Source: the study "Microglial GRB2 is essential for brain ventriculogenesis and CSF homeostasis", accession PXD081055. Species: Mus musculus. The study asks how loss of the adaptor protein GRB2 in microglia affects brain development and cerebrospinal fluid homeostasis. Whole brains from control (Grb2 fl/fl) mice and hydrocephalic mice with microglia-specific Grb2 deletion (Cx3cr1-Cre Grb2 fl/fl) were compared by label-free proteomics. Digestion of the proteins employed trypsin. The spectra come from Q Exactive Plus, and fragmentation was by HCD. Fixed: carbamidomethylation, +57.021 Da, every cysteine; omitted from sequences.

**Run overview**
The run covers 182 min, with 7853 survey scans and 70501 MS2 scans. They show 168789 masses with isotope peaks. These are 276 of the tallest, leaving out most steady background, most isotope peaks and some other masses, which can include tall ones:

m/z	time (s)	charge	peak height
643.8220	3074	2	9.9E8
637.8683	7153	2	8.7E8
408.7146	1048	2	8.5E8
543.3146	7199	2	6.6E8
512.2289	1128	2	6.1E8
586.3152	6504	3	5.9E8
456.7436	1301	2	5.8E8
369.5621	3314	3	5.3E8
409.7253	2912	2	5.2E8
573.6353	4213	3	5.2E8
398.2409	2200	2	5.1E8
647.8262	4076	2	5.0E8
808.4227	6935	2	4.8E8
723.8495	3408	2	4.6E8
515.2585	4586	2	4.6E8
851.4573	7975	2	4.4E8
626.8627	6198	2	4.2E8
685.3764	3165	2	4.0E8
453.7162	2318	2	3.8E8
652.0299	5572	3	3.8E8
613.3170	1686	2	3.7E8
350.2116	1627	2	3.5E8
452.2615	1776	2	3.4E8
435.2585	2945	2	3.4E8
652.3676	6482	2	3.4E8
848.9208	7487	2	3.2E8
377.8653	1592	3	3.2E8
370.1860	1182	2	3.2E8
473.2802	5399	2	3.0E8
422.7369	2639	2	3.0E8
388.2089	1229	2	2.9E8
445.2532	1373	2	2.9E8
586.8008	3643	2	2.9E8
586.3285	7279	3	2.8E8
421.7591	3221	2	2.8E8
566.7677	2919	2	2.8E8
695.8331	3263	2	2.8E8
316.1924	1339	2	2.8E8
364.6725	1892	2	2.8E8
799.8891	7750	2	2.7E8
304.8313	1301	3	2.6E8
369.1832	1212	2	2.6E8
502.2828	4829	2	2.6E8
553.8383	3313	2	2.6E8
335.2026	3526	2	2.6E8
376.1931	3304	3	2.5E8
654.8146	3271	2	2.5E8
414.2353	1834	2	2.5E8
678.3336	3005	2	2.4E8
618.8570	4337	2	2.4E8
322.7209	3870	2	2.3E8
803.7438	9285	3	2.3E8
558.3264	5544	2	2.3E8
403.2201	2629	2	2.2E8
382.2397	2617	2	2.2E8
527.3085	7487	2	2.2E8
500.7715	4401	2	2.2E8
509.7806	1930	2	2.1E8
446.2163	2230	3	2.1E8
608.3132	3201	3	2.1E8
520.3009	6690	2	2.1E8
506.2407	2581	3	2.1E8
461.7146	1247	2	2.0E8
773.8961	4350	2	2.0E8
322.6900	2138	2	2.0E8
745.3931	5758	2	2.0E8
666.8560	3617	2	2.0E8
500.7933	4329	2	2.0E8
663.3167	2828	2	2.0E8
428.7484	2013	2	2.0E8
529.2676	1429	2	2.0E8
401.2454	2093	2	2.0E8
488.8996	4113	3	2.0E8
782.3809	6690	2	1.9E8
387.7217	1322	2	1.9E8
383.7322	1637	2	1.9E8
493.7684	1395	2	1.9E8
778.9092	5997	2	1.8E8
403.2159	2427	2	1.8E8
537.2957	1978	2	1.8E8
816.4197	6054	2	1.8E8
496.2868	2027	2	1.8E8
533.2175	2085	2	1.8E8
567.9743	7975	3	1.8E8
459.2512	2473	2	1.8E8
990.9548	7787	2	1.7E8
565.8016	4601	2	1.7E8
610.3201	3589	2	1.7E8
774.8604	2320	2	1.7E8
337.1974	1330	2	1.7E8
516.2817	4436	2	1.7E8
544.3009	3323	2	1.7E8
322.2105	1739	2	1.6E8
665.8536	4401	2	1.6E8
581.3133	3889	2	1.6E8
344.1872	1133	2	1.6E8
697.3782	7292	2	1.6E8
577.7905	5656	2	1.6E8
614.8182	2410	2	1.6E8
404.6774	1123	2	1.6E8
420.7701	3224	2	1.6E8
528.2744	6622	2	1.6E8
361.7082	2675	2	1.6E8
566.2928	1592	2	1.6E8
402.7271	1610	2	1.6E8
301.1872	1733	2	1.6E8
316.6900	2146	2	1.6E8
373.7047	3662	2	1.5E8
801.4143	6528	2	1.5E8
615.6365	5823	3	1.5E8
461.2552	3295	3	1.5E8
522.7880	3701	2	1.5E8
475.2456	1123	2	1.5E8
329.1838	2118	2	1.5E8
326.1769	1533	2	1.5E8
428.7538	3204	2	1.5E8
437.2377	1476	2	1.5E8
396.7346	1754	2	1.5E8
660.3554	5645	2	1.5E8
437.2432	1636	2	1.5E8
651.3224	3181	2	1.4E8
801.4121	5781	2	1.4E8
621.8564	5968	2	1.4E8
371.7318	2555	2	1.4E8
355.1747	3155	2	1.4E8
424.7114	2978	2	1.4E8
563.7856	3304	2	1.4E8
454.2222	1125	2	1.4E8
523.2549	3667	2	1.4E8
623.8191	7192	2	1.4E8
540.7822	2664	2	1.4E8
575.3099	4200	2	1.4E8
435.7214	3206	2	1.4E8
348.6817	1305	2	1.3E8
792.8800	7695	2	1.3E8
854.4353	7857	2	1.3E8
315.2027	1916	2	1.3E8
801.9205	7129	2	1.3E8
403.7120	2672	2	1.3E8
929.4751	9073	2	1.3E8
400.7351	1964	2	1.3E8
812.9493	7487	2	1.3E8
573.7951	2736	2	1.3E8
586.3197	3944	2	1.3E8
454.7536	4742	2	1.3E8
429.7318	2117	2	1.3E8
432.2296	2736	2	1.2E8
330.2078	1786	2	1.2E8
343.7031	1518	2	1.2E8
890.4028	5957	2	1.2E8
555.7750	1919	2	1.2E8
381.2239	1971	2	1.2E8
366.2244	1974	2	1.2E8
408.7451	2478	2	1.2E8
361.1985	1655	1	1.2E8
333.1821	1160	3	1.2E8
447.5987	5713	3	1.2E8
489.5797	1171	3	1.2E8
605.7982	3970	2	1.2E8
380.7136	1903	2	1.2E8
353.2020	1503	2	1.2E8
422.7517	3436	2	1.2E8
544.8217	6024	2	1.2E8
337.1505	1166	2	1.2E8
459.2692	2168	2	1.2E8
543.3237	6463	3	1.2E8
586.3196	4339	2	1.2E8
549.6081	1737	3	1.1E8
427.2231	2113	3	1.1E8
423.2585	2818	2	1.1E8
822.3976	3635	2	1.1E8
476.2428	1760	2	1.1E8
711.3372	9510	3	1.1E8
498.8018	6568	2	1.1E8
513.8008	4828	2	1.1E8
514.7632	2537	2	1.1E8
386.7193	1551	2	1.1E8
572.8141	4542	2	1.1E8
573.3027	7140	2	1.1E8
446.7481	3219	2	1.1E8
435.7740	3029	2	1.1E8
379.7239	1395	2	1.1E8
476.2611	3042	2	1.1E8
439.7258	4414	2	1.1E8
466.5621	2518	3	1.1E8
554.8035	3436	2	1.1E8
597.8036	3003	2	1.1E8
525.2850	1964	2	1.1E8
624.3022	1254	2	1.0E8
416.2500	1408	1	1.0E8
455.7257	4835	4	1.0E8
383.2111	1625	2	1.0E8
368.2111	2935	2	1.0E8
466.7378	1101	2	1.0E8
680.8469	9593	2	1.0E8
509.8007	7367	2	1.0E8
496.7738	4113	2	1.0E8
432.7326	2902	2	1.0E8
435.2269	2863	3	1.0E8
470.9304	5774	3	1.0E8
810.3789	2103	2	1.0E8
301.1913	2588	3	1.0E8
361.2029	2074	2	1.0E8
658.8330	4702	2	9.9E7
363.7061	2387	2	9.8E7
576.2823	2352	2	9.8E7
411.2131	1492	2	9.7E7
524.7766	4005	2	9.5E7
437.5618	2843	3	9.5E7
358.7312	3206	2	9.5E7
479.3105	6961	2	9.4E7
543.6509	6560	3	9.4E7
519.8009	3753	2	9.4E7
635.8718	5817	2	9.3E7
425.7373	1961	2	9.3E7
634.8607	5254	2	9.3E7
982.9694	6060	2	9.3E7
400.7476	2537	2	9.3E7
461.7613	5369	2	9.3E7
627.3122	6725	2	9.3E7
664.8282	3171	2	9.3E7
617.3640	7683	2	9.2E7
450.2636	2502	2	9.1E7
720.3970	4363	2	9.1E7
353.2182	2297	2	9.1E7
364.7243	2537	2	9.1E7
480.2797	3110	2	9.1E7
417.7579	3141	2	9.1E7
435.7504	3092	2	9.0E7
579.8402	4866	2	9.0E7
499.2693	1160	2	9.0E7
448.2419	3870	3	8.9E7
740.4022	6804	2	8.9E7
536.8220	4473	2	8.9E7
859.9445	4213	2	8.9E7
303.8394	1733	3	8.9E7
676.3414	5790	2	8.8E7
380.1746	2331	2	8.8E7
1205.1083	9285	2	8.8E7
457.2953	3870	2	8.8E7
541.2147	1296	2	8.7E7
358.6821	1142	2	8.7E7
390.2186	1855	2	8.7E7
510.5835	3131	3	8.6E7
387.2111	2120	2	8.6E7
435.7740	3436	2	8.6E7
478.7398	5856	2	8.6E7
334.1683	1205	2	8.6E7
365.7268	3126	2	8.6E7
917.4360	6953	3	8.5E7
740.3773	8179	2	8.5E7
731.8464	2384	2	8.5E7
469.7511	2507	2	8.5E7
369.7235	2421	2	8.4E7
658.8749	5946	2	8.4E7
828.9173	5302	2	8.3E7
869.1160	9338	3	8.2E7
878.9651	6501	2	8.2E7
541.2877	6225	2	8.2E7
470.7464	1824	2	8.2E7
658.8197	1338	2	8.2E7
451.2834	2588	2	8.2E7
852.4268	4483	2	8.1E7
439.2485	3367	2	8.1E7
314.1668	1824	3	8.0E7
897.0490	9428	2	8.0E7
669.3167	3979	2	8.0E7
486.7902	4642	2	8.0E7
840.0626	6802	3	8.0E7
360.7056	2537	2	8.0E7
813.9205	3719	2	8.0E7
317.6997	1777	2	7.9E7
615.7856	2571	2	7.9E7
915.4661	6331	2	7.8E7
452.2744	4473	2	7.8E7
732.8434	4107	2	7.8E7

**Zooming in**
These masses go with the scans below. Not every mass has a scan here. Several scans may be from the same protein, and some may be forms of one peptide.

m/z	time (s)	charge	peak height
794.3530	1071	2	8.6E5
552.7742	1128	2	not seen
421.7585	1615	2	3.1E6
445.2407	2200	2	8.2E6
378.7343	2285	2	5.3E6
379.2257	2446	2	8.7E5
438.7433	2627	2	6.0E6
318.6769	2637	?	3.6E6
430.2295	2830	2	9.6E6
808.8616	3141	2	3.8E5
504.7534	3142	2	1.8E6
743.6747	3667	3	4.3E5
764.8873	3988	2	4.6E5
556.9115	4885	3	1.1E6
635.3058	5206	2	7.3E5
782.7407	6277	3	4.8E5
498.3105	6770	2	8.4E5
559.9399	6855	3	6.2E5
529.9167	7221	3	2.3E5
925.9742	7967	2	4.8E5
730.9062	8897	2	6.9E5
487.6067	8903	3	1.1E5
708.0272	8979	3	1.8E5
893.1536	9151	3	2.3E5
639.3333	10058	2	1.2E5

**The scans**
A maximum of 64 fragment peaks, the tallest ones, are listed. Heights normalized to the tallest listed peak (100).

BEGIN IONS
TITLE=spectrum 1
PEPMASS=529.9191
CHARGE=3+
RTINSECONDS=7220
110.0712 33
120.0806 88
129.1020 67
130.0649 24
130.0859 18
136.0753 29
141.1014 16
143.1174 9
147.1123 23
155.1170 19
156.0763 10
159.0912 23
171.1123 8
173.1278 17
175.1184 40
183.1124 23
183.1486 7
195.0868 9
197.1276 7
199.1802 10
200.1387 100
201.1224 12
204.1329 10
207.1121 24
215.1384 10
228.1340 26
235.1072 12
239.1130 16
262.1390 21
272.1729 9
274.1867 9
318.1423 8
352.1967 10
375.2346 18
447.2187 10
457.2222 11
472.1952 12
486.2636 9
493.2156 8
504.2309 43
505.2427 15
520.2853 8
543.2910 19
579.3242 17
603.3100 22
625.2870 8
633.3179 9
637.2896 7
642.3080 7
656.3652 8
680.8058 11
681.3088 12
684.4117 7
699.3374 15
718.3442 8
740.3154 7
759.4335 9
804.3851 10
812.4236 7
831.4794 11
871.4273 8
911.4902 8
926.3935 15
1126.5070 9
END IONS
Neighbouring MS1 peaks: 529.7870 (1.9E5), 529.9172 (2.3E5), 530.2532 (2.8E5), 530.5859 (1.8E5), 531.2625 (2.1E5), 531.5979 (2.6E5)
Peaks accounted for:
147.1123 y1
262.1390 y2
447.2187 y4
603.3100 y6
740.3154 y7
926.3935 y8
1126.5070 y10
637.2896 y11++
680.8058 y12++
228.1340 b2
129.1020 y1-H2O
130.0859 y1-NH3
504.2309 y9-H2O++
200.1387 a2
120.0806 immonium F
159.0912 immonium W
681.3088 y12++ M+1
Peptide candidates:
- NISFTVWDVGGQDK, carrying a sodium ion in place of a proton (+21.982 Da) at an undetermined site, 0.90
Protein: ADP-ribosylation factor 1 (Arf1, P84078) (or a close relative)

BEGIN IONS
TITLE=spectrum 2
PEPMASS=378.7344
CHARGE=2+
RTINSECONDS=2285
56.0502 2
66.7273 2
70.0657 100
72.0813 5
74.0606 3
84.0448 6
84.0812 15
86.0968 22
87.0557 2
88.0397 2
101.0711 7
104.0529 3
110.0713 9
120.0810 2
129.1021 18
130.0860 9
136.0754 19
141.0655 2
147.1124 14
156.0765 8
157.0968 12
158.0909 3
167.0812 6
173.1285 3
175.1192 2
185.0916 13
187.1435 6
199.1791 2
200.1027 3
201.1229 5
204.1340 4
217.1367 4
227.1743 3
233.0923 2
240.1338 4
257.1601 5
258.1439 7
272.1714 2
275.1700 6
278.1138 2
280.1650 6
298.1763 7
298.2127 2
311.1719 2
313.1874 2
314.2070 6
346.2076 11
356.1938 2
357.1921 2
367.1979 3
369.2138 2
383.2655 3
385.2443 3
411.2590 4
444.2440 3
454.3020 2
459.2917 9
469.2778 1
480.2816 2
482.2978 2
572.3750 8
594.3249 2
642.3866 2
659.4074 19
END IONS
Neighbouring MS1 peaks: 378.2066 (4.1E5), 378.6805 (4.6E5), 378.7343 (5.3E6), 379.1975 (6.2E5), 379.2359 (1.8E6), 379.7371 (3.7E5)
Peaks accounted for:
147.1124 y1
275.1700 y2
346.2076 y3
459.2917 y4
572.3750 y5
659.4074 y6
185.0916 b2
298.1763 b3
411.2590 b4
482.2978 b5
129.1021 y1-H2O
130.0860 y1-NH3
257.1601 y2-H2O
258.1439 y2-NH3
642.3866 y6-NH3
167.0812 b2-H2O
280.1650 b3-H2O
157.0968 a2
383.2655 a4
454.3020 a5
173.1285 int SL-CO
199.1791 int LL-CO
200.1027 int AQ
201.1229 int SL
227.1743 int LL
298.2127 int LLA
313.1874 int LAQ
314.2070 int SLL
385.2443 int SLLA
70.0657 immonium P
84.0448 immonium Q-NH3
84.0812 immonium K-NH3
86.0968 immonium L/I
101.0711 immonium Q
Peptide candidates:
- PSLLAQK, 0.90
- TVLQAPK, 0.05

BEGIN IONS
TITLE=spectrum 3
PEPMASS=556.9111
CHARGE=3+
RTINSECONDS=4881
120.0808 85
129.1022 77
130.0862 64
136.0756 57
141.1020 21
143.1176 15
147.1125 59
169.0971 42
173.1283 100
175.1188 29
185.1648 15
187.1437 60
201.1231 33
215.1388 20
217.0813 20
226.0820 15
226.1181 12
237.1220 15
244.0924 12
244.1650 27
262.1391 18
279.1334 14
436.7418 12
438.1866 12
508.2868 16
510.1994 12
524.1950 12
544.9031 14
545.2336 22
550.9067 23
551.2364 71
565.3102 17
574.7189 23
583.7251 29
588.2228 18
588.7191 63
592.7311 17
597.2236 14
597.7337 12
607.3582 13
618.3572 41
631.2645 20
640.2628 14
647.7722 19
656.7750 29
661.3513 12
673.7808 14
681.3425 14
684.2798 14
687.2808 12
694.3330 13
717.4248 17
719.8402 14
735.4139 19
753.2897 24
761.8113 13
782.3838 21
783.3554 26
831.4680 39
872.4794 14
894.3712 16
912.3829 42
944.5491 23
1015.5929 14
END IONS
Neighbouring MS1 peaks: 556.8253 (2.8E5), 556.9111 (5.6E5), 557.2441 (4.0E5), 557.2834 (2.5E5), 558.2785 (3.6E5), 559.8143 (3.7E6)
Peaks accounted for:
147.1125 y1
262.1391 y2
551.2364 y10++
656.7750 y12++
438.1866 y12+++
244.0924 b2
129.1022 y1-H2O
130.0862 y1-NH3
647.7722 y12-H2O++
226.0820 b2-H2O
550.9067 precursor-H2O+++
Peptide candidates:
- QDLPNAMNAAEITDK plus a calcium ion in place of two protons (+37.947 Da), site not determined, 0.40
Protein: ADP-ribosylation factor 1 (Arf1, P84078) (or a close relative), if the peptide is right

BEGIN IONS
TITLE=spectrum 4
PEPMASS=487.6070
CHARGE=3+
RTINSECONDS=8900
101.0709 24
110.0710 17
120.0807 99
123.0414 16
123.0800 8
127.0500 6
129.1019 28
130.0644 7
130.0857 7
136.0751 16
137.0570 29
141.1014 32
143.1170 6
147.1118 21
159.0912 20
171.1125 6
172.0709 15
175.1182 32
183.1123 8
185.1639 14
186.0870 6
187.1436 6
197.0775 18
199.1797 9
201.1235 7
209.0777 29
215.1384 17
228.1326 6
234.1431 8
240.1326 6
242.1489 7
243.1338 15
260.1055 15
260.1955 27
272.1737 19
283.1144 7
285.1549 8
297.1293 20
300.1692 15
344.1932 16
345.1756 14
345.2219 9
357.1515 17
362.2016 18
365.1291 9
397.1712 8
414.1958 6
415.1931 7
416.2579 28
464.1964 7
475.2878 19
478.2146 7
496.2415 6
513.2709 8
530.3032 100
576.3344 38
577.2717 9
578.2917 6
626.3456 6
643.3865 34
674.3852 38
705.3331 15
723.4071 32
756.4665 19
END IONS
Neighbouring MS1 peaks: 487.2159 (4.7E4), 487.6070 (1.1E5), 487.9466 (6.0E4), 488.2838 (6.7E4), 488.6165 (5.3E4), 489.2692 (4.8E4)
Peaks accounted for:
175.1182 y1
345.2219 y3
416.2579 y4
530.3032 y5
643.3865 y6
756.4665 y7
260.1055 b2
464.1964 b4
577.2717 b5
705.3331 b6
513.2709 y5-NH3
242.1489 int AVA
101.0709 immonium Q
120.0807 immonium F
Peptide candidates:
- VCFGIQLLNAVAR, 0.99
Protein: Monoglyceride lipase (Mgll, O35678)
Likely also present: GNLEVLLFTIQSK, charge 3, m/z 487.95; its peaks: y1 147.1118, b2 172.0709, y2 234.1431, b3 285.1549, y3 362.2016, b4 414.1958, y4 475.2878, y5 576.3344, b6 626.3456

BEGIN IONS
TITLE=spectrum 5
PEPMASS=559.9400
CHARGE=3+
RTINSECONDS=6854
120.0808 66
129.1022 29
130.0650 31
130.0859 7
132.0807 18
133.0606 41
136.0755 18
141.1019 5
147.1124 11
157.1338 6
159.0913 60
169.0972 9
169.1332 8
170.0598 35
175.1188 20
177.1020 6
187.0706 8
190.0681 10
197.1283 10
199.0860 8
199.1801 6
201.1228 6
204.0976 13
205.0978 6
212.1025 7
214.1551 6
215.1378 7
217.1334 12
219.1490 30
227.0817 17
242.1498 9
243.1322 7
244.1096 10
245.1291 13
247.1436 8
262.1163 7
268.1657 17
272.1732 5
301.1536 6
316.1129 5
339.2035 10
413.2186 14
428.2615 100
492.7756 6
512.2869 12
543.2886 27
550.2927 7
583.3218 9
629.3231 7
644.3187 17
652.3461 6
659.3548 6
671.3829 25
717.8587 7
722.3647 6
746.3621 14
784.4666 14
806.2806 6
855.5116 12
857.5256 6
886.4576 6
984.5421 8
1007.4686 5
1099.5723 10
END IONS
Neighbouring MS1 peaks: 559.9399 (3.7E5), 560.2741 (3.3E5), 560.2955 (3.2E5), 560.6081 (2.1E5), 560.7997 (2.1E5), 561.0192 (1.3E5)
Peaks accounted for:
175.1188 y1
428.2615 y4
543.2886 y5
671.3829 y6
784.4666 y7
855.5116 y8
984.5421 y9
492.7756 y9++
1099.5723 y10
550.2927 y10++
644.3187 y12++
717.8587 y13++
746.3621 y14++
244.1096 b2
169.1332 int PV-CO
177.1020 int GF-CO
197.1283 int PV
205.0978 int GF
262.1163 int GFG
316.1129 int DEA
120.0808 immonium F
159.0913 immonium W
Peptide candidates:
- WGFGMDEALKDPVGR, 0.99
Protein: Regulator of G-protein signaling 7 (Rgs7, O54829)

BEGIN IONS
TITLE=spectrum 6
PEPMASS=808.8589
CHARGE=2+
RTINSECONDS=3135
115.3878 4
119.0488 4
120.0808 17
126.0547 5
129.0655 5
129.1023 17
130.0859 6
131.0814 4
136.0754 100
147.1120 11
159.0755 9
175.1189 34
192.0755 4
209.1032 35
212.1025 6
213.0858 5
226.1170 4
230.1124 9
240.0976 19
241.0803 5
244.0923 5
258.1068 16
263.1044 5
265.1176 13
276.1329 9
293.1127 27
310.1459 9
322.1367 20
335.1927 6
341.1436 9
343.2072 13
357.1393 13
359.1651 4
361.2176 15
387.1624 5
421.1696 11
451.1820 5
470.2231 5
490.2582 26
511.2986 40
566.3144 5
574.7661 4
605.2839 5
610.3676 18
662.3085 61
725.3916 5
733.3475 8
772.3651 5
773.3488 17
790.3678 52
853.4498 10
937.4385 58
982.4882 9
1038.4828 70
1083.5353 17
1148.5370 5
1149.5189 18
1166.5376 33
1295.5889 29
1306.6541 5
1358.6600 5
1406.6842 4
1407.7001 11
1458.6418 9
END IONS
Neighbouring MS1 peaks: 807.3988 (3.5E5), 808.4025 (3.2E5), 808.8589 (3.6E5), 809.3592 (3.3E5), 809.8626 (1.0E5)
Peaks accounted for:
175.1189 y1
361.2176 y3
490.2582 y4
605.2839 y5
662.3085 y6
790.3678 y7
937.4385 y8
1038.4828 y9
1166.5376 y10
1295.5889 y11
1458.6418 y12
159.0755 b2
322.1367 b3
451.1820 b4
343.2072 y3-H2O
772.3651 y7-H2O
773.3488 y7-NH3
1148.5370 y10-H2O
1149.5189 y10-NH3
574.7661 y10-H2O++
131.0814 a2
212.1025 int QT-H2O
230.1124 int QT
240.0976 int EQ-H2O
258.1068 int EQ
265.1176 int YE-CO
276.1329 int FQ
293.1127 int YE
421.1696 int YEQ
120.0808 immonium F
136.0754 immonium Y
Peptide candidates:
- SAYEQTFQGDESVR, 0.99
Protein: Prolow-density lipoprotein receptor-related protein 1 (Lrp1, Q91ZX7)

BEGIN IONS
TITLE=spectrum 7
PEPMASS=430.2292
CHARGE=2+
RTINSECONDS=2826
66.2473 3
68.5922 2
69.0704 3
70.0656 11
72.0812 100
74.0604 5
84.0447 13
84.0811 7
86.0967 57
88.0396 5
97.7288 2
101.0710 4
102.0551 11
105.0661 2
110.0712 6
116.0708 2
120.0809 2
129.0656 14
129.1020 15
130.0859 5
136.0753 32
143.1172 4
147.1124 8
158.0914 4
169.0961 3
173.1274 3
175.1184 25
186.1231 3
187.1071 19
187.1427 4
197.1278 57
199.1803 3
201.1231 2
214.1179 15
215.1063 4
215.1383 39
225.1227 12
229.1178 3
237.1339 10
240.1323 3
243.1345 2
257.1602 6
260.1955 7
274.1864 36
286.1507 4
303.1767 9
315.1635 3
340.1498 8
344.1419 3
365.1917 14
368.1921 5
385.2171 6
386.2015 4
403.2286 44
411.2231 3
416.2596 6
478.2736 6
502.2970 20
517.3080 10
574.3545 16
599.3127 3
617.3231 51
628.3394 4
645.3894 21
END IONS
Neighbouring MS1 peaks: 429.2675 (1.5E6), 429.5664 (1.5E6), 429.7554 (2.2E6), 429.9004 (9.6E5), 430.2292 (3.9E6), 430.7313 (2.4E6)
Peaks accounted for:
175.1184 y1
274.1864 y2
403.2286 y3
502.2970 y4
617.3231 y5
243.1345 b2
158.0914 y1-NH3
257.1602 y2-NH3
385.2171 y3-H2O
386.2015 y3-NH3
599.3127 y5-H2O
225.1227 b2-H2O
340.1498 b3-H2O
102.0551 a1
215.1383 a2
201.1231 int ID-CO
229.1178 int ID
344.1419 int DVE
72.0812 immonium V
84.0447 immonium E-H2O
86.0967 immonium L/I
88.0396 immonium D
Peptide candidates:
- EIDVEVR, 0.99
Protein: Pyruvate dehydrogenase E1 component subunit alpha, somatic form, mitochondrial (Pdha1, P35486)
Likely also present: VHQLYETIQR, charge 3, m/z 429.57; its peaks: b2 237.1339, y2 303.1767, b3 365.1917, y3 416.2596, b4 478.2736, y4 517.3080

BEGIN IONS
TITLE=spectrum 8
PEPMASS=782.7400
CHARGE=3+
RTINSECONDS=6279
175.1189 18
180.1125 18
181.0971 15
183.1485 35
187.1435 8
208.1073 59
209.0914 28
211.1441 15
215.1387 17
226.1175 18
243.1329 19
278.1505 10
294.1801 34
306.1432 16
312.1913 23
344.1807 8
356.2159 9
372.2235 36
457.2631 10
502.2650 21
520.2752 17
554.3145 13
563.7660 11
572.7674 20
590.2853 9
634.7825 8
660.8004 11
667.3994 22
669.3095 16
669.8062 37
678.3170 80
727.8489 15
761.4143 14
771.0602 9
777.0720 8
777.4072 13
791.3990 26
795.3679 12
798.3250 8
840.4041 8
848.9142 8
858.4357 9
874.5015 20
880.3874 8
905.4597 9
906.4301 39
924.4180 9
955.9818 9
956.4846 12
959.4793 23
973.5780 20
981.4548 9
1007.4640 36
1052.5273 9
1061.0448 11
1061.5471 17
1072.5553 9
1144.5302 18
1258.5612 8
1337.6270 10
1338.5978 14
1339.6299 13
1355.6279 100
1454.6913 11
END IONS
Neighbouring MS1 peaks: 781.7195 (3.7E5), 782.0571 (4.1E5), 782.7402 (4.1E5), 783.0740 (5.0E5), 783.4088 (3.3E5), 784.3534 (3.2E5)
Peaks accounted for:
175.1189 y1
791.3990 y7
906.4301 y8
1007.4640 y9
1144.5302 y10
572.7674 y10++
1258.5612 y11
1355.6279 y12
678.3170 y12++
1454.6913 y13
727.8489 y13++
848.9142 y15++
905.4597 y16++
955.9818 y17++
1061.0448 y19++
226.1175 b2
563.7660 y10-H2O++
1337.6270 y12-H2O
1338.5978 y12-NH3
669.3095 y12-H2O++
669.8062 y12-NH3++
840.4041 y15-NH3++
1052.5273 y19-NH3++
208.1073 b2-H2O
209.0914 b2-NH3
306.1432 b3-NH3
520.2752 b5-NH3
761.4143 b7-H2O
874.5015 b8-H2O
973.5780 b9-H2O
777.0720 precursor-NH3+++
183.1485 int PL-CO
187.1435 int LT-CO
211.1441 int PL
215.1387 int LT
243.1329 int LE
294.1801 int PLT-H2O
312.1913 int PLT
344.1807 int TLE
356.2159 int LEL
457.2631 int LTLE
554.3145 int PLTLE
667.3994 int PLTLEL
777.4072 precursor-NH3+++ M+1
956.4846 y17++ M+1
1061.5471 y19++ M+1
Peptide candidates:
- QPPLTLELVPNHTDSLNSSQR, 0.99
Protein: Ral GTPase-activating protein subunit beta (Ralgapb, Q8BQZ4)

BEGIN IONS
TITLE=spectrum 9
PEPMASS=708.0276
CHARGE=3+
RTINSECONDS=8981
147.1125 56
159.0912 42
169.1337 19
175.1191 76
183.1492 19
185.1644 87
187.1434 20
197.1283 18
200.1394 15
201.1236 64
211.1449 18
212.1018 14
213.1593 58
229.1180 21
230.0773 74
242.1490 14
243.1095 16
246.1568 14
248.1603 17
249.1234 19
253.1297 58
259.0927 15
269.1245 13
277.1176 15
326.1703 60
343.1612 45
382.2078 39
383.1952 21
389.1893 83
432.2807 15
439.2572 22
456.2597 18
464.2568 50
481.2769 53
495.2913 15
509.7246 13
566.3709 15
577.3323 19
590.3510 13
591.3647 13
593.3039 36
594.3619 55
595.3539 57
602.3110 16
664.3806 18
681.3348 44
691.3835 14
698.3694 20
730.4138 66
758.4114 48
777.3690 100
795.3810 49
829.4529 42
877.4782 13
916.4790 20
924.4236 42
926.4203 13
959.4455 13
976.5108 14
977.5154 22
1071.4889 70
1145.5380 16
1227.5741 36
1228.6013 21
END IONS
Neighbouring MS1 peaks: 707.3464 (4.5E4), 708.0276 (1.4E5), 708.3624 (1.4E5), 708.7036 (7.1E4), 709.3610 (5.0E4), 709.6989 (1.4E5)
Peaks accounted for:
147.1125 y1
248.1603 y2
432.2807 y4
595.3539 y5
758.4114 y6
829.4529 y7
916.4790 y8
1145.5380 y10
213.1593 b2
977.5154 b8
577.3323 y5-H2O
185.1644 a2
326.1703 int PLD
439.2572 int PLDL
Peptide candidates:
- VLYPLDLYNDSAYYALTK, 0.99
Protein: Cytoplasmic FMR1-interacting protein 2 (Cyfip2, Q5SQX6)

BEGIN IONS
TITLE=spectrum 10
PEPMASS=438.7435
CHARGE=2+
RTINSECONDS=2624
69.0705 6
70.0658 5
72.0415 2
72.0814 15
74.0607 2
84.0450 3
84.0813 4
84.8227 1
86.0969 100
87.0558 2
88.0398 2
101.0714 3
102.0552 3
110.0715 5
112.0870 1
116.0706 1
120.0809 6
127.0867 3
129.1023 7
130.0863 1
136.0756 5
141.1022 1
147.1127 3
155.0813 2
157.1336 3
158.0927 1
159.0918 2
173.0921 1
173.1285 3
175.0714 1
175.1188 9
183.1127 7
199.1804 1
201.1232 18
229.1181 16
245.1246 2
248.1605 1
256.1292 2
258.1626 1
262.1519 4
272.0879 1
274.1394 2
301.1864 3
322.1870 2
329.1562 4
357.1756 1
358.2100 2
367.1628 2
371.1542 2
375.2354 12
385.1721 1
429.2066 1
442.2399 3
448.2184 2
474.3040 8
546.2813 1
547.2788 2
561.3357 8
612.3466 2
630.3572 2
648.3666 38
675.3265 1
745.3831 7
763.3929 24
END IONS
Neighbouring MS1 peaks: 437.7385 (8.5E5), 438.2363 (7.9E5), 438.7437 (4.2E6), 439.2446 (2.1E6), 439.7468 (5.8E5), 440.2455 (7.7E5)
Peaks accounted for:
175.1188 y1
262.1519 y2
375.2354 y3
474.3040 y4
561.3357 y5
648.3666 y6
763.3929 y7
229.1181 b2
158.0927 y1-NH3
245.1246 y2-NH3
358.2100 y3-NH3
630.3572 y6-H2O
745.3831 y7-H2O
385.1721 b4-H2O
201.1232 a2
175.0714 int SS
256.1292 int SSV-H2O
274.1394 int SSV
72.0814 immonium V
86.0969 immonium L/I
88.0398 immonium D
112.0870 immonium R-NH3
Peptide candidates:
- IDSSVLSR, 0.99
Protein: Monoglyceride lipase (Mgll, O35678)

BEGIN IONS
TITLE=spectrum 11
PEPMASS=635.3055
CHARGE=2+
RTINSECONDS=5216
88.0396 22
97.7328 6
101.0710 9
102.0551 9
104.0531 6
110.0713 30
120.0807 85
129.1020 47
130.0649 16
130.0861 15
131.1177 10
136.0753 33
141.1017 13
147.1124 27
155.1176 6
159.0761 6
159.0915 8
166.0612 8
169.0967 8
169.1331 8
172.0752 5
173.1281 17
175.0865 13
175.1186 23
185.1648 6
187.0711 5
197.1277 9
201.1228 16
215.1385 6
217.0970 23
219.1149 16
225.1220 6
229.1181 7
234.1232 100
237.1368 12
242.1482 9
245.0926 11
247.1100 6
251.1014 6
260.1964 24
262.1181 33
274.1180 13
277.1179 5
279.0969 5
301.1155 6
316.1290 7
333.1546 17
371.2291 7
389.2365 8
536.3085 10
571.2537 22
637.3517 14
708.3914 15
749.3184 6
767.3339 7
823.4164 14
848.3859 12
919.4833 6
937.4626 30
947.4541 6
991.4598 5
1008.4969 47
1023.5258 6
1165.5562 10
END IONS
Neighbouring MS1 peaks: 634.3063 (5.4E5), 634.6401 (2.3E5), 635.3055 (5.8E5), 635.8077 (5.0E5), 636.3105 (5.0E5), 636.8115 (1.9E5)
Peaks accounted for:
147.1124 y1
260.1964 y2
389.2365 y3
536.3085 y4
637.3517 y5
708.3914 y6
823.4164 y7
937.4626 y8
1008.4969 y9
262.1181 b2
333.1546 b3
129.1020 y1-H2O
130.0861 y1-NH3
371.2291 y3-H2O
245.0926 b2-NH3
316.1290 b3-NH3
234.1232 a2
159.0761 int DA-CO
187.0711 int DA
277.1179 int FE
301.1155 int AND
88.0396 immonium D
102.0551 immonium E
120.0807 immonium F
Peptide candidates:
- NFANDATFEIK, 0.90
Protein: Pyruvate dehydrogenase E1 component subunit alpha, somatic form, mitochondrial (Pdha1, P35486)

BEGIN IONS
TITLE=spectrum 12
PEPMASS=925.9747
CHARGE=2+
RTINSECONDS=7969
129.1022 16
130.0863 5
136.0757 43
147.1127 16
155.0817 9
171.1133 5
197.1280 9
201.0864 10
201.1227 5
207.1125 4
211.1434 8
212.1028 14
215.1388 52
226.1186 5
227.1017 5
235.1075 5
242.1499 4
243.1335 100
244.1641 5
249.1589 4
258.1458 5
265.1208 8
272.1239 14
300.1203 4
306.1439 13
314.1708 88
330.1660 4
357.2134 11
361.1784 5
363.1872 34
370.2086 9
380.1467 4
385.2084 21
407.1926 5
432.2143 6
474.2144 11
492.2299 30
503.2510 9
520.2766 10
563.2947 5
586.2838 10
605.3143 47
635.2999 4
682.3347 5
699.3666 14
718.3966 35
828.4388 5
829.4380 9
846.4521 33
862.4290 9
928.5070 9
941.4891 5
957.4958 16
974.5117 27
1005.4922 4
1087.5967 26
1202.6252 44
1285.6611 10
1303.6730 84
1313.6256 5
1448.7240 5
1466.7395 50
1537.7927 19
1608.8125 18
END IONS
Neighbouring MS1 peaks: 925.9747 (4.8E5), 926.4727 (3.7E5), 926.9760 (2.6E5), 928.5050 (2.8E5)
Peaks accounted for:
147.1127 y1
363.1872 y3
492.2299 y4
605.3143 y5
718.3966 y6
846.4521 y7
974.5117 y8
1087.5967 y9
1202.6252 y10
1303.6730 y11
1466.7395 y12
1608.8125 y14
243.1335 b2
314.1708 b3
385.2084 b4
1005.4922 b9
129.1022 y1-H2O
130.0863 y1-NH3
258.1458 y2-H2O
474.2144 y4-H2O
828.4388 y7-H2O
957.4958 y8-NH3
1285.6611 y11-H2O
1448.7240 y12-H2O
215.1388 a2
357.2134 a4
201.0864 int EA
207.1125 int AY-CO
235.1075 int AY
242.1499 int LQ
272.1239 int EAA
306.1439 int AAY
330.1660 int TDL
370.2086 int LQQ
380.1467 int YTD
407.1926 int AAYT
136.0757 immonium Y
Peptide candidates:
- LEAAYTDLQQILESEK, 0.99
Protein: Tubulin-specific chaperone A (Tbca, P48428)

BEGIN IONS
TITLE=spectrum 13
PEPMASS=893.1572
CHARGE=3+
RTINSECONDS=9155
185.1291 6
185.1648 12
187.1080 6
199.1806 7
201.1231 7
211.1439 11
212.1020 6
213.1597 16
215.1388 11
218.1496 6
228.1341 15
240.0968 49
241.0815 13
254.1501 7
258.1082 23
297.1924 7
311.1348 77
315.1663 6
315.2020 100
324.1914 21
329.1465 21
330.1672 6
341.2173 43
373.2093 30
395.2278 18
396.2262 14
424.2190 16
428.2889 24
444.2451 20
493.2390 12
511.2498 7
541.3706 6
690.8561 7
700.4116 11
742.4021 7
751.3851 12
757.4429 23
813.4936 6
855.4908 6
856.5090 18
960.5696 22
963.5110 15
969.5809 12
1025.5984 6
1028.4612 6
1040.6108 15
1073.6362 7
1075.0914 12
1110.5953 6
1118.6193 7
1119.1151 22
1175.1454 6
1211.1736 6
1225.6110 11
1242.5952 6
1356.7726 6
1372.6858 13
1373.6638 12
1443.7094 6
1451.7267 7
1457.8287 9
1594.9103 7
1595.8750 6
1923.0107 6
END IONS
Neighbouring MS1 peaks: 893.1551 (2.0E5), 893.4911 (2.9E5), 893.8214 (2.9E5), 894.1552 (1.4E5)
Peaks accounted for:
218.1496 y2
315.2020 y3
428.2889 y4
541.3706 y5
757.4429 y7
856.5090 y8
969.5809 y9
1356.7726 y13
1457.8287 y14
1594.9103 y15
1075.0914 y20++
1118.6193 y21++
1175.1454 y22++
258.1082 b2
329.1465 b3
201.1231 y2-NH3
297.1924 y3-H2O
240.0968 b2-H2O
241.0815 b2-NH3
311.1348 b3-H2O
424.2190 b4-H2O
511.2498 b5-H2O
185.1291 int AL
185.1648 int LV-CO
187.1080 int VS
211.1439 int LP
213.1597 int LV
330.1672 int SEL
Peptide candidates:
- EQALSALQLEHTSTQALVSELLPAK, 0.90
Protein: Nuclear mitotic apparatus protein 1 (Numa1, E9Q7G0)

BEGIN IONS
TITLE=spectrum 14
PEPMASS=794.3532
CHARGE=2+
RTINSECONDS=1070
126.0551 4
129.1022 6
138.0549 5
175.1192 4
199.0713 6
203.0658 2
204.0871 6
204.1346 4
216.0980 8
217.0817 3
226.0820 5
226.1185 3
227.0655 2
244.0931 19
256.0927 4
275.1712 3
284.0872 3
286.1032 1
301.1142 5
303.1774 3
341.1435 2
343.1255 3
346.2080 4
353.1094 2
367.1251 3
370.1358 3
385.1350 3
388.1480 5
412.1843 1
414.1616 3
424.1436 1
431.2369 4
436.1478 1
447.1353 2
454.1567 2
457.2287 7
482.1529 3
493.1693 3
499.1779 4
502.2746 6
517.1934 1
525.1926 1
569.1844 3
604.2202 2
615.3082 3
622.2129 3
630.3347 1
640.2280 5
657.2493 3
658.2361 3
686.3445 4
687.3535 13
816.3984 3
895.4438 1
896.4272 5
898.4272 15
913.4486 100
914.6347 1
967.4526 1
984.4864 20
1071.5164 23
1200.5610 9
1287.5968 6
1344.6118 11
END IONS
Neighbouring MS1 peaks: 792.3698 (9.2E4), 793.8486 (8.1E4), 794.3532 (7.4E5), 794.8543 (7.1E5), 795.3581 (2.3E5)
Peaks accounted for:
175.1192 y1
303.1774 y2
431.2369 y3
502.2746 y4
630.3347 y5
687.3535 y6
816.3984 y7
913.4486 y8
457.2287 y8++
984.4864 y9
1071.5164 y10
1200.5610 y11
1287.5968 y12
1344.6118 y13
244.0931 b2
301.1142 b3
388.1480 b4
517.1934 b5
604.2202 b6
895.4438 y8-H2O
896.4272 y8-NH3
967.4526 y9-NH3
226.0820 b2-H2O
227.0655 b2-NH3
284.0872 b3-NH3
370.1358 b4-H2O
499.1779 b5-H2O
657.2493 b7-H2O
658.2361 b7-NH3
216.0980 a2
199.0713 int SE-H2O
217.0817 int SE
412.1843 int PEGQ
Peptide candidates:
- NEGSESAPEGQAQQR, 0.99
Protein: Y-box-binding protein 1 (Ybx1, P62960)

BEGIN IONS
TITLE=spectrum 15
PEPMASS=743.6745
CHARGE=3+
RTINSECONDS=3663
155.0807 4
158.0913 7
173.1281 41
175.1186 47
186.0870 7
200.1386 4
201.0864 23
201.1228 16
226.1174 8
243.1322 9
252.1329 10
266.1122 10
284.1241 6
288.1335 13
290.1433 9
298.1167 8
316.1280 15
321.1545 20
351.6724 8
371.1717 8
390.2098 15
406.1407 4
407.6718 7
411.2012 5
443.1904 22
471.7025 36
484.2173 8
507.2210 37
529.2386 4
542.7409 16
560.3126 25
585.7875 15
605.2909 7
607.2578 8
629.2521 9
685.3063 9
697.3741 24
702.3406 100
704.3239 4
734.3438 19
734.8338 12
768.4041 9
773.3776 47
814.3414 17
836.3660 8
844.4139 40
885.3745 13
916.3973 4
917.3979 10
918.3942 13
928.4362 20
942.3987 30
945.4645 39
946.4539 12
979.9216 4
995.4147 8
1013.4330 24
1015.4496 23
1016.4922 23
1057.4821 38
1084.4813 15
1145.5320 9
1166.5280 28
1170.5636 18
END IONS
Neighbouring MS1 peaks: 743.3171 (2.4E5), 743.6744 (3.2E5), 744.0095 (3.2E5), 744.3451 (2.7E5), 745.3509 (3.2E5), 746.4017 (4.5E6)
Peaks accounted for:
175.1186 y1
290.1433 y2
605.2909 y5
702.3406 y6
351.6724 y6++
773.3776 y7
844.4139 y8
945.4645 y9
1016.4922 y10
1145.5320 y11
371.1717 b3
629.2521 b5
814.3414 b7
885.3745 b8
942.3987 b9
1013.4330 b10
1084.4813 b11
158.0913 y1-NH3
685.3063 y6-NH3
928.4362 y9-NH3
995.4147 b10-H2O
186.0870 int GQ
201.0864 int AE
243.1322 int LE
Peptide candidates:
- CPLEEGQAGAAEATAAPSVEDR, 0.90
- PCLEEGQAGAAEATAAPSVEDR, 0.05
Protein: G-protein-signaling modulator 1 (Gpsm1, Q6IR34)

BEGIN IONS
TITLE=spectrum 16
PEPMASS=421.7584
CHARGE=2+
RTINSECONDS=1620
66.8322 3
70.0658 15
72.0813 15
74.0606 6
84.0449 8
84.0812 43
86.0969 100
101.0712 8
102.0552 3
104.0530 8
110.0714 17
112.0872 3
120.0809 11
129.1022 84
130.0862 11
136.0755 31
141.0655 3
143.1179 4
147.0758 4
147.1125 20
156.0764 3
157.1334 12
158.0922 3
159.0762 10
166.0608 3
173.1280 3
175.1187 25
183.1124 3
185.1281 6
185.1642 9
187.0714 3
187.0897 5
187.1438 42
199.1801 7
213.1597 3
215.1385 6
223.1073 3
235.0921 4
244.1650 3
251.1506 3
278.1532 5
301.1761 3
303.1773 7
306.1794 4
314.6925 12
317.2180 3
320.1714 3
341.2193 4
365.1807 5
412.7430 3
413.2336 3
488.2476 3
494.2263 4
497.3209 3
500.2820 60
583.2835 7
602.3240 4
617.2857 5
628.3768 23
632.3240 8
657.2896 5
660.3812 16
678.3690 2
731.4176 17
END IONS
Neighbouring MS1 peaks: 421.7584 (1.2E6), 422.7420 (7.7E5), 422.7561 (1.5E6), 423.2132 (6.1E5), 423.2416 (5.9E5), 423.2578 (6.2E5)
Peaks accounted for:
175.1187 y1
500.2820 y4
628.3768 y5
314.6925 y5++
215.1385 b2
158.0922 y1-NH3
306.1794 y5-NH3++
74.0606 a1
187.1438 a2
70.0658 immonium P
72.0813 immonium V
84.0449 immonium E-H2O
84.0812 immonium K-NH3
86.0969 immonium L/I
102.0552 immonium E
112.0872 immonium R-NH3
Peptide candidates:
- TLKPEVR, 0.55
- ITKPLDR, 0.10
Protein: E3 SUMO-protein ligase PIAS4 (Pias4, Q9JM05), if the peptide is right
Likely also present: LAYRPPK, charge 2, m/z 422.76; its peaks: y1 147.1125, b2 185.1281, y2 244.1650, y3 341.2193, y4 497.3209, y5 660.3812, y6 731.4176

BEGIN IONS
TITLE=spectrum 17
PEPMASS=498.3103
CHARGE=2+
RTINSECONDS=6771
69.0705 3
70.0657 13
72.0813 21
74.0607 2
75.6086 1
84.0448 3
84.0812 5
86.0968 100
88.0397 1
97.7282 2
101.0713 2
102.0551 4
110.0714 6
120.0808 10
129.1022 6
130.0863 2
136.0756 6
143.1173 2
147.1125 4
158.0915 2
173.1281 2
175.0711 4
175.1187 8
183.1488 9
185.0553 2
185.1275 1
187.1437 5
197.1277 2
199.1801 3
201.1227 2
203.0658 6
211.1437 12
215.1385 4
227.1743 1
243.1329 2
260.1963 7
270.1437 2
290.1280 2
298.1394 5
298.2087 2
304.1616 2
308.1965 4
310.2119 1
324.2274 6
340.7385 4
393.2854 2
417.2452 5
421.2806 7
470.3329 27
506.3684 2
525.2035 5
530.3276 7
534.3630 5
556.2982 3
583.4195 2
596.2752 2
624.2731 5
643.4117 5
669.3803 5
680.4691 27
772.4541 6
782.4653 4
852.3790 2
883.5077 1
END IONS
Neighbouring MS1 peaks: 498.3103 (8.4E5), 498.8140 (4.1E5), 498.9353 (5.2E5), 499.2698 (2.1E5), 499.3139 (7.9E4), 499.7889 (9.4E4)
Peaks accounted for:
147.1125 y1
260.1963 y2
470.3329 y4
583.4195 y5
680.4691 y6
340.7385 y6++
203.0658 b2
129.1022 y1-H2O
130.0863 y1-NH3
185.0553 b2-H2O
298.1394 b3-H2O
88.0397 a1
175.0711 a2
173.1281 int SI-CO
183.1488 int IP-CO
199.1801 int II-CO
201.1227 int SI
211.1437 int IP
227.1743 int II
308.1965 int PLP
324.2274 int IPL
421.2806 int IPLP
534.3630 int PLPII
70.0657 immonium P
84.0812 immonium K-NH3
86.0968 immonium L/I
Peptide candidates:
- DSIPLPIIK, 0.99
Protein: Ral GTPase-activating protein subunit beta (Ralgapb, Q8BQZ4)
Likely also present: SGHDQVVELLLER, charge 3, m/z 498.94; its peaks: y1 175.1187, y2 304.1616, y3 417.2452, b5 525.2035, y4 530.3276, b6 624.2731, y5 643.4117, y6 772.4541, b8 852.3790

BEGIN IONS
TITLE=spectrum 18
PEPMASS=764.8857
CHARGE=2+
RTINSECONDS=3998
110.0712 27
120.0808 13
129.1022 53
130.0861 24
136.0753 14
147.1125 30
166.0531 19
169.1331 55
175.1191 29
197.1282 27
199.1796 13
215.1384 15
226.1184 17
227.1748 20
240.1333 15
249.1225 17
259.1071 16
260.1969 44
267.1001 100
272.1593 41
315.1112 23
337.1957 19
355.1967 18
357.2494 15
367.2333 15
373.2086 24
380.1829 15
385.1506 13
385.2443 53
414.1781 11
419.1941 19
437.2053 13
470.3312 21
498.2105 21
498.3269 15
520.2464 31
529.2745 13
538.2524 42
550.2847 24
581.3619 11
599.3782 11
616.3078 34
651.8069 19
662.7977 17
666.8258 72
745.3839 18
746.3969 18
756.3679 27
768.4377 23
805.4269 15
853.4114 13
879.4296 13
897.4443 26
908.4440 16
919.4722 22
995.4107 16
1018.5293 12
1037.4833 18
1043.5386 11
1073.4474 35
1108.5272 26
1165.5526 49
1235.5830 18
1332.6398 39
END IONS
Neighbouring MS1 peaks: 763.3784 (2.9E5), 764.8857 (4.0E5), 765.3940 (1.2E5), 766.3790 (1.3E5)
Peaks accounted for:
147.1125 y1
260.1969 y2
805.4269 y7
919.4722 y8
1018.5293 y9
1235.5830 y11
1332.6398 y12
666.8258 y12++
197.1282 b2
129.1022 y1-H2O
130.0861 y1-NH3
169.1331 a2
756.3679 precursor-NH3++
315.1112 int PGC
414.1781 int VPGC
Peptide candidates:
- PVPGCVNTTEVDIK, 0.99
Protein: Regulator of G-protein signaling 7 (Rgs7, O54829)

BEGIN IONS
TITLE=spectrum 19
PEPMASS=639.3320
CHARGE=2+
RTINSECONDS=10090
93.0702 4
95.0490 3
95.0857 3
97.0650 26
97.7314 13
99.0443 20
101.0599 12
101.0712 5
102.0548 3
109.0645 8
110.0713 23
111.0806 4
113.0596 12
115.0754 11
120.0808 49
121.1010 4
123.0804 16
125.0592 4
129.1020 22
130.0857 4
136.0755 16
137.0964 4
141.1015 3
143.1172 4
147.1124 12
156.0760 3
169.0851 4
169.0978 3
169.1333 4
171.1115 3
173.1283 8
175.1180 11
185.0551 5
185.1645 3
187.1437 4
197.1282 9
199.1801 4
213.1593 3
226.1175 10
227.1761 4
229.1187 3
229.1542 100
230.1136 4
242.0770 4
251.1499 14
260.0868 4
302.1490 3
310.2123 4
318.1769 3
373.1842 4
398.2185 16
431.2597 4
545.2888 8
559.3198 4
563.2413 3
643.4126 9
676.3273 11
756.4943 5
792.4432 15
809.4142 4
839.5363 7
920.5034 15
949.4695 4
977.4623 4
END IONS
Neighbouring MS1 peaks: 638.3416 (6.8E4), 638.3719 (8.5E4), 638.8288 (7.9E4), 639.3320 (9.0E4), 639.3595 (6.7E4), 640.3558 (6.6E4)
Peaks accounted for: nothing assigned
Peptide candidates: no reliable match

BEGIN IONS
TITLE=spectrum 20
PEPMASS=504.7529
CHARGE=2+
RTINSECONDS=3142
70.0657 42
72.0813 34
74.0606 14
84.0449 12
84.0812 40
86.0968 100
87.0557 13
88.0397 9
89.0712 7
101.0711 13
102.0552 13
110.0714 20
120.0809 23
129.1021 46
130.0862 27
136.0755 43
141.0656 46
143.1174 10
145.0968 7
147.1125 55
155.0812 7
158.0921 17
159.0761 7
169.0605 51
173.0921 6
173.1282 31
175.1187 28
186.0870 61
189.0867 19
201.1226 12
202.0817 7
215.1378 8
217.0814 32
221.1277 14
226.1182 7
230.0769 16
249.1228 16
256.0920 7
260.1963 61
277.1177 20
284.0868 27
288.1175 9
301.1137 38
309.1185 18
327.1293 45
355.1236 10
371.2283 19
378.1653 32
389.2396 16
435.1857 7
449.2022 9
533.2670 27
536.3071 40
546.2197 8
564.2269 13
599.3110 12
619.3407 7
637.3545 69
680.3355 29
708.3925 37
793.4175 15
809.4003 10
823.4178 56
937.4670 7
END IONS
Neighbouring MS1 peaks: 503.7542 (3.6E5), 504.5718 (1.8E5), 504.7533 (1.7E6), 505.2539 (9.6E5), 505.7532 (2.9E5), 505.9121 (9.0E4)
Relative to scan 11, this peptide measures about 261.11 Da lighter. Shared peaks include that scan's y1, y2, y3, y4, y5, y6, y7 and y8.
Peaks accounted for:
147.1125 y1
260.1963 y2
389.2396 y3
536.3071 y4
637.3545 y5
708.3925 y6
823.4178 y7
937.4670 y8
186.0870 b2
301.1137 b3
129.1021 y1-H2O
130.0862 y1-NH3
371.2283 y3-H2O
619.3407 y5-H2O
169.0605 b2-NH3
284.0868 b3-NH3
355.1236 b4-NH3
158.0921 a2
145.0968 int AT-CO
155.0812 int AT-H2O
173.0921 int AT
202.0817 int ND-CO
221.1277 int TF-CO
230.0769 int ND
249.1228 int TF
277.1177 int FE
288.1175 int DAT
378.1653 int TFE
435.1857 int DATF
449.2022 int ATFE
74.0606 immonium T
84.0449 immonium E-H2O
84.0812 immonium K-NH3
86.0968 immonium L/I
87.0557 immonium N
88.0397 immonium D
102.0552 immonium E
120.0809 immonium F
Peptide candidates:
- ANDATFEIK, 0.99
Protein: Pyruvate dehydrogenase E1 component subunit alpha, somatic form, mitochondrial (Pdha1, P35486)

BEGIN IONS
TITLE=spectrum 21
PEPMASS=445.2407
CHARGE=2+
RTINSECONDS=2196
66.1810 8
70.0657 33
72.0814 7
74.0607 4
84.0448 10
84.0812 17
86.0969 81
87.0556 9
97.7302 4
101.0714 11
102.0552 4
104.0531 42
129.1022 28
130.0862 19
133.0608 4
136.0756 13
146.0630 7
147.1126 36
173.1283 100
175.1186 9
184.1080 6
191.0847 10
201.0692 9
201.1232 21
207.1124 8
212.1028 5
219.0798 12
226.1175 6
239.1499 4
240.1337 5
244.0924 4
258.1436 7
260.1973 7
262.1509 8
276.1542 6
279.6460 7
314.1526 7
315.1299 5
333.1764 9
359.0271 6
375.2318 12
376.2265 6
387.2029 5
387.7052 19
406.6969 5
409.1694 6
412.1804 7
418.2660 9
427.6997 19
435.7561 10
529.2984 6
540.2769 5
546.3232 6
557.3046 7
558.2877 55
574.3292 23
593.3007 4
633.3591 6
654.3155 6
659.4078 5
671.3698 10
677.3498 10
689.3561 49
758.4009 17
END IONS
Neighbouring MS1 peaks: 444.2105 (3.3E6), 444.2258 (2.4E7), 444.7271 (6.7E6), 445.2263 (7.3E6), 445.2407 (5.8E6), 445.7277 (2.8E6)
Peaks accounted for:
175.1186 y1
262.1509 y2
375.2318 y3
574.3292 y5
689.3561 y6
201.1232 b2
557.3046 y5-NH3
173.1283 a2
315.1299 int DQA
84.0448 immonium Q-NH3
86.0969 immonium L/I
101.0714 immonium Q
Peptide candidates:
- SLDQAISR, 0.98
Protein: Cytoplasmic FMR1-interacting protein 2 (Cyfip2, Q5SQX6)

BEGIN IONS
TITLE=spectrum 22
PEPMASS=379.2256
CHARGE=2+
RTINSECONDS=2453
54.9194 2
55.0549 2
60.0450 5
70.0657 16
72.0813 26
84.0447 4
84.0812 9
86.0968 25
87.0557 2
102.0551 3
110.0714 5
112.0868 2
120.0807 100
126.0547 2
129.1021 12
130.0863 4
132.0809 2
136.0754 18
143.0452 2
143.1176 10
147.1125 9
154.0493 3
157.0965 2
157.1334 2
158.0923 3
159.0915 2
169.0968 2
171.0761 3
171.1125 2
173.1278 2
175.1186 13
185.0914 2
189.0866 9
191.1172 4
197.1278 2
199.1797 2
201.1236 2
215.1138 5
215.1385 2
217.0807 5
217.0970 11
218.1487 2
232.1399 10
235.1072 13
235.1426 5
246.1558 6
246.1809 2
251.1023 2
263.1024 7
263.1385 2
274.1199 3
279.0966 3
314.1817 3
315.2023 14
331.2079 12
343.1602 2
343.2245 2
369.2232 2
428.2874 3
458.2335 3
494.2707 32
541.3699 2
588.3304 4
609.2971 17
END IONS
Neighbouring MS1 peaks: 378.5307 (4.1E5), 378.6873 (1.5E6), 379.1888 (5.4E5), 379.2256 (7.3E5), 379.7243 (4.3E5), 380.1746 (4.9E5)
Against scan 13, this peptide measures about 1920.01 Da lighter. Recurring here: that scan's y2, y3, y4 and y5.
Peaks accounted for:
147.1125 y1
218.1487 y2
315.2023 y3
428.2874 y4
541.3699 y5
217.0807 b2
129.1021 y1-H2O
130.0863 y1-NH3
201.1236 y2-NH3
60.0450 a1
189.0866 a2
70.0657 immonium P
84.0447 immonium E-H2O
84.0812 immonium K-NH3
86.0968 immonium L/I
102.0551 immonium E
Peptide candidates:
- SELLPAK, 0.98
Protein: Nuclear mitotic apparatus protein 1 (Numa1, E9Q7G0) (or a close relative)

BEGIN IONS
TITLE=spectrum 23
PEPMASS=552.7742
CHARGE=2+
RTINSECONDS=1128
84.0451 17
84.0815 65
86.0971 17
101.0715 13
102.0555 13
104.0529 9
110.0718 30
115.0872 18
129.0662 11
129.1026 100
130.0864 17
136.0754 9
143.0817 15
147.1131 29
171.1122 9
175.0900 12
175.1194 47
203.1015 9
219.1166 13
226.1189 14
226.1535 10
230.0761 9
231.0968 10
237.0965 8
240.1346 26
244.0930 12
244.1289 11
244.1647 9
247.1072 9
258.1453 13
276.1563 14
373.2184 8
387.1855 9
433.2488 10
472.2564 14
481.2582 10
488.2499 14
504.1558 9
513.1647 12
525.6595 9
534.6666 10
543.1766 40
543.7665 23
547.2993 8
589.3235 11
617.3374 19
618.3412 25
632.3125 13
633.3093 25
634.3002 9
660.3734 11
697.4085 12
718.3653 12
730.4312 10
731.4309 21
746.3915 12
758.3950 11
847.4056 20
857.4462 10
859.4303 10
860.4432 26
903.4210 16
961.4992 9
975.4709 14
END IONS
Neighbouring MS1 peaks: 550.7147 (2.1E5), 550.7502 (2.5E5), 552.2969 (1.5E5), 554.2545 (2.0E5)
Peaks accounted for:
147.1131 y1
276.1563 y2
589.3235 y5
718.3653 y6
847.4056 y7
488.2499 y8++
258.1453 b2
387.1855 b3
129.1026 y1-H2O
130.0864 y1-NH3
240.1346 b2-H2O
102.0555 a1
543.7665 precursor-H2O++
84.0451 immonium E-H2O
84.0815 immonium K-NH3
86.0971 immonium L/I
Peptide candidates:
- EKEEALEEK, 0.99
Protein: Diacylglycerol kinase iota (Dgki, D3YWQ0)

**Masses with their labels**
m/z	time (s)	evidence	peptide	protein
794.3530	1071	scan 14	NEGSESAPEGQAQQR	Ybx1
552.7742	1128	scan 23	EKEEALEEK	Dgki
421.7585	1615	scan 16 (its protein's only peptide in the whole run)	TLKPEVR (uncertain)	Pias4, if the peptide is right (rests on one peptide)
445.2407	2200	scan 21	SLDQAISR	Cyfip2
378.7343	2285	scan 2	PSLLAQK	-
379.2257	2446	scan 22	SELLPAK	Numa1 (or a close relative)
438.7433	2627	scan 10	IDSSVLSR	Mgll
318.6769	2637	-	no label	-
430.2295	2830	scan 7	EIDVEVR	Pdha1
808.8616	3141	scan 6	SAYEQTFQGDESVR	Lrp1
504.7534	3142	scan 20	ANDATFEIK	Pdha1
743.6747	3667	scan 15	CPLEEGQAGAAEATAAPSVEDR	Gpsm1
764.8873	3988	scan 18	PVPGCVNTTEVDIK	Rgs7
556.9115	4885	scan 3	QDLPNAMNAAEITDK with a calcium ion in place of two protons (+37.947 Da) (unlocalised) (only a guess)	Arf1 (or a close relative), if the peptide is right
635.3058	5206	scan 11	NFANDATFEIK	Pdha1
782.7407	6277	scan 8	QPPLTLELVPNHTDSLNSSQR	Ralgapb
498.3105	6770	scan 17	DSIPLPIIK	Ralgapb
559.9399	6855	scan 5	WGFGMDEALKDPVGR	Rgs7
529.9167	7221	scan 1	NISFTVWDVGGQDK and a sodium ion in place of a proton (+21.982 Da), position not fixed by the fragments	Arf1 (or a close relative)
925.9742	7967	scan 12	LEAAYTDLQQILESEK	Tbca
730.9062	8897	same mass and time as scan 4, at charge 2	VCFGIQLLNAVAR	Mgll
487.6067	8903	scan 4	VCFGIQLLNAVAR	Mgll
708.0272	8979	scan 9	VLYPLDLYNDSAYYALTK	Cyfip2
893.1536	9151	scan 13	EQALSALQLEHTSTQALVSELLPAK	Numa1
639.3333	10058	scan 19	no label	-

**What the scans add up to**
- Scans 4 and 10: 2 peptides of Monoglyceride lipase (Mgll, O35678). These scans cover residues 179-186 and 207-219 of its 303 residues.
- Scans 5 and 18: 2 peptides of Regulator of G-protein signaling 7 (Rgs7, O54829). These scans cover residues 202-215 and 330-344 of its 469 residues.
- Scans 7, 11 and 20: 3 peptides of Pyruvate dehydrogenase E1 component subunit alpha, somatic form, mitochondrial (Pdha1, P35486). These scans cover residues 29-39 and 337-343 of its 390 residues.
- Scans 8 and 17: 2 peptides of Ral GTPase-activating protein subunit beta (Ralgapb, Q8BQZ4). These scans cover residues 102-110 and 1288-1308 of its 1484 residues.
- Scans 9 and 21: 2 peptides of Cytoplasmic FMR1-interacting protein 2 (Cyfip2, Q5SQX6). These scans cover residues 663-680 and 778-785 of its 1253 residues.
- Scans 13 and 22: 2 peptides of Nuclear mitotic apparatus protein 1 (Numa1, E9Q7G0). These scans cover residues 1336-1360 of its 2094 residues. 1 of the peptides could also come from a close relative.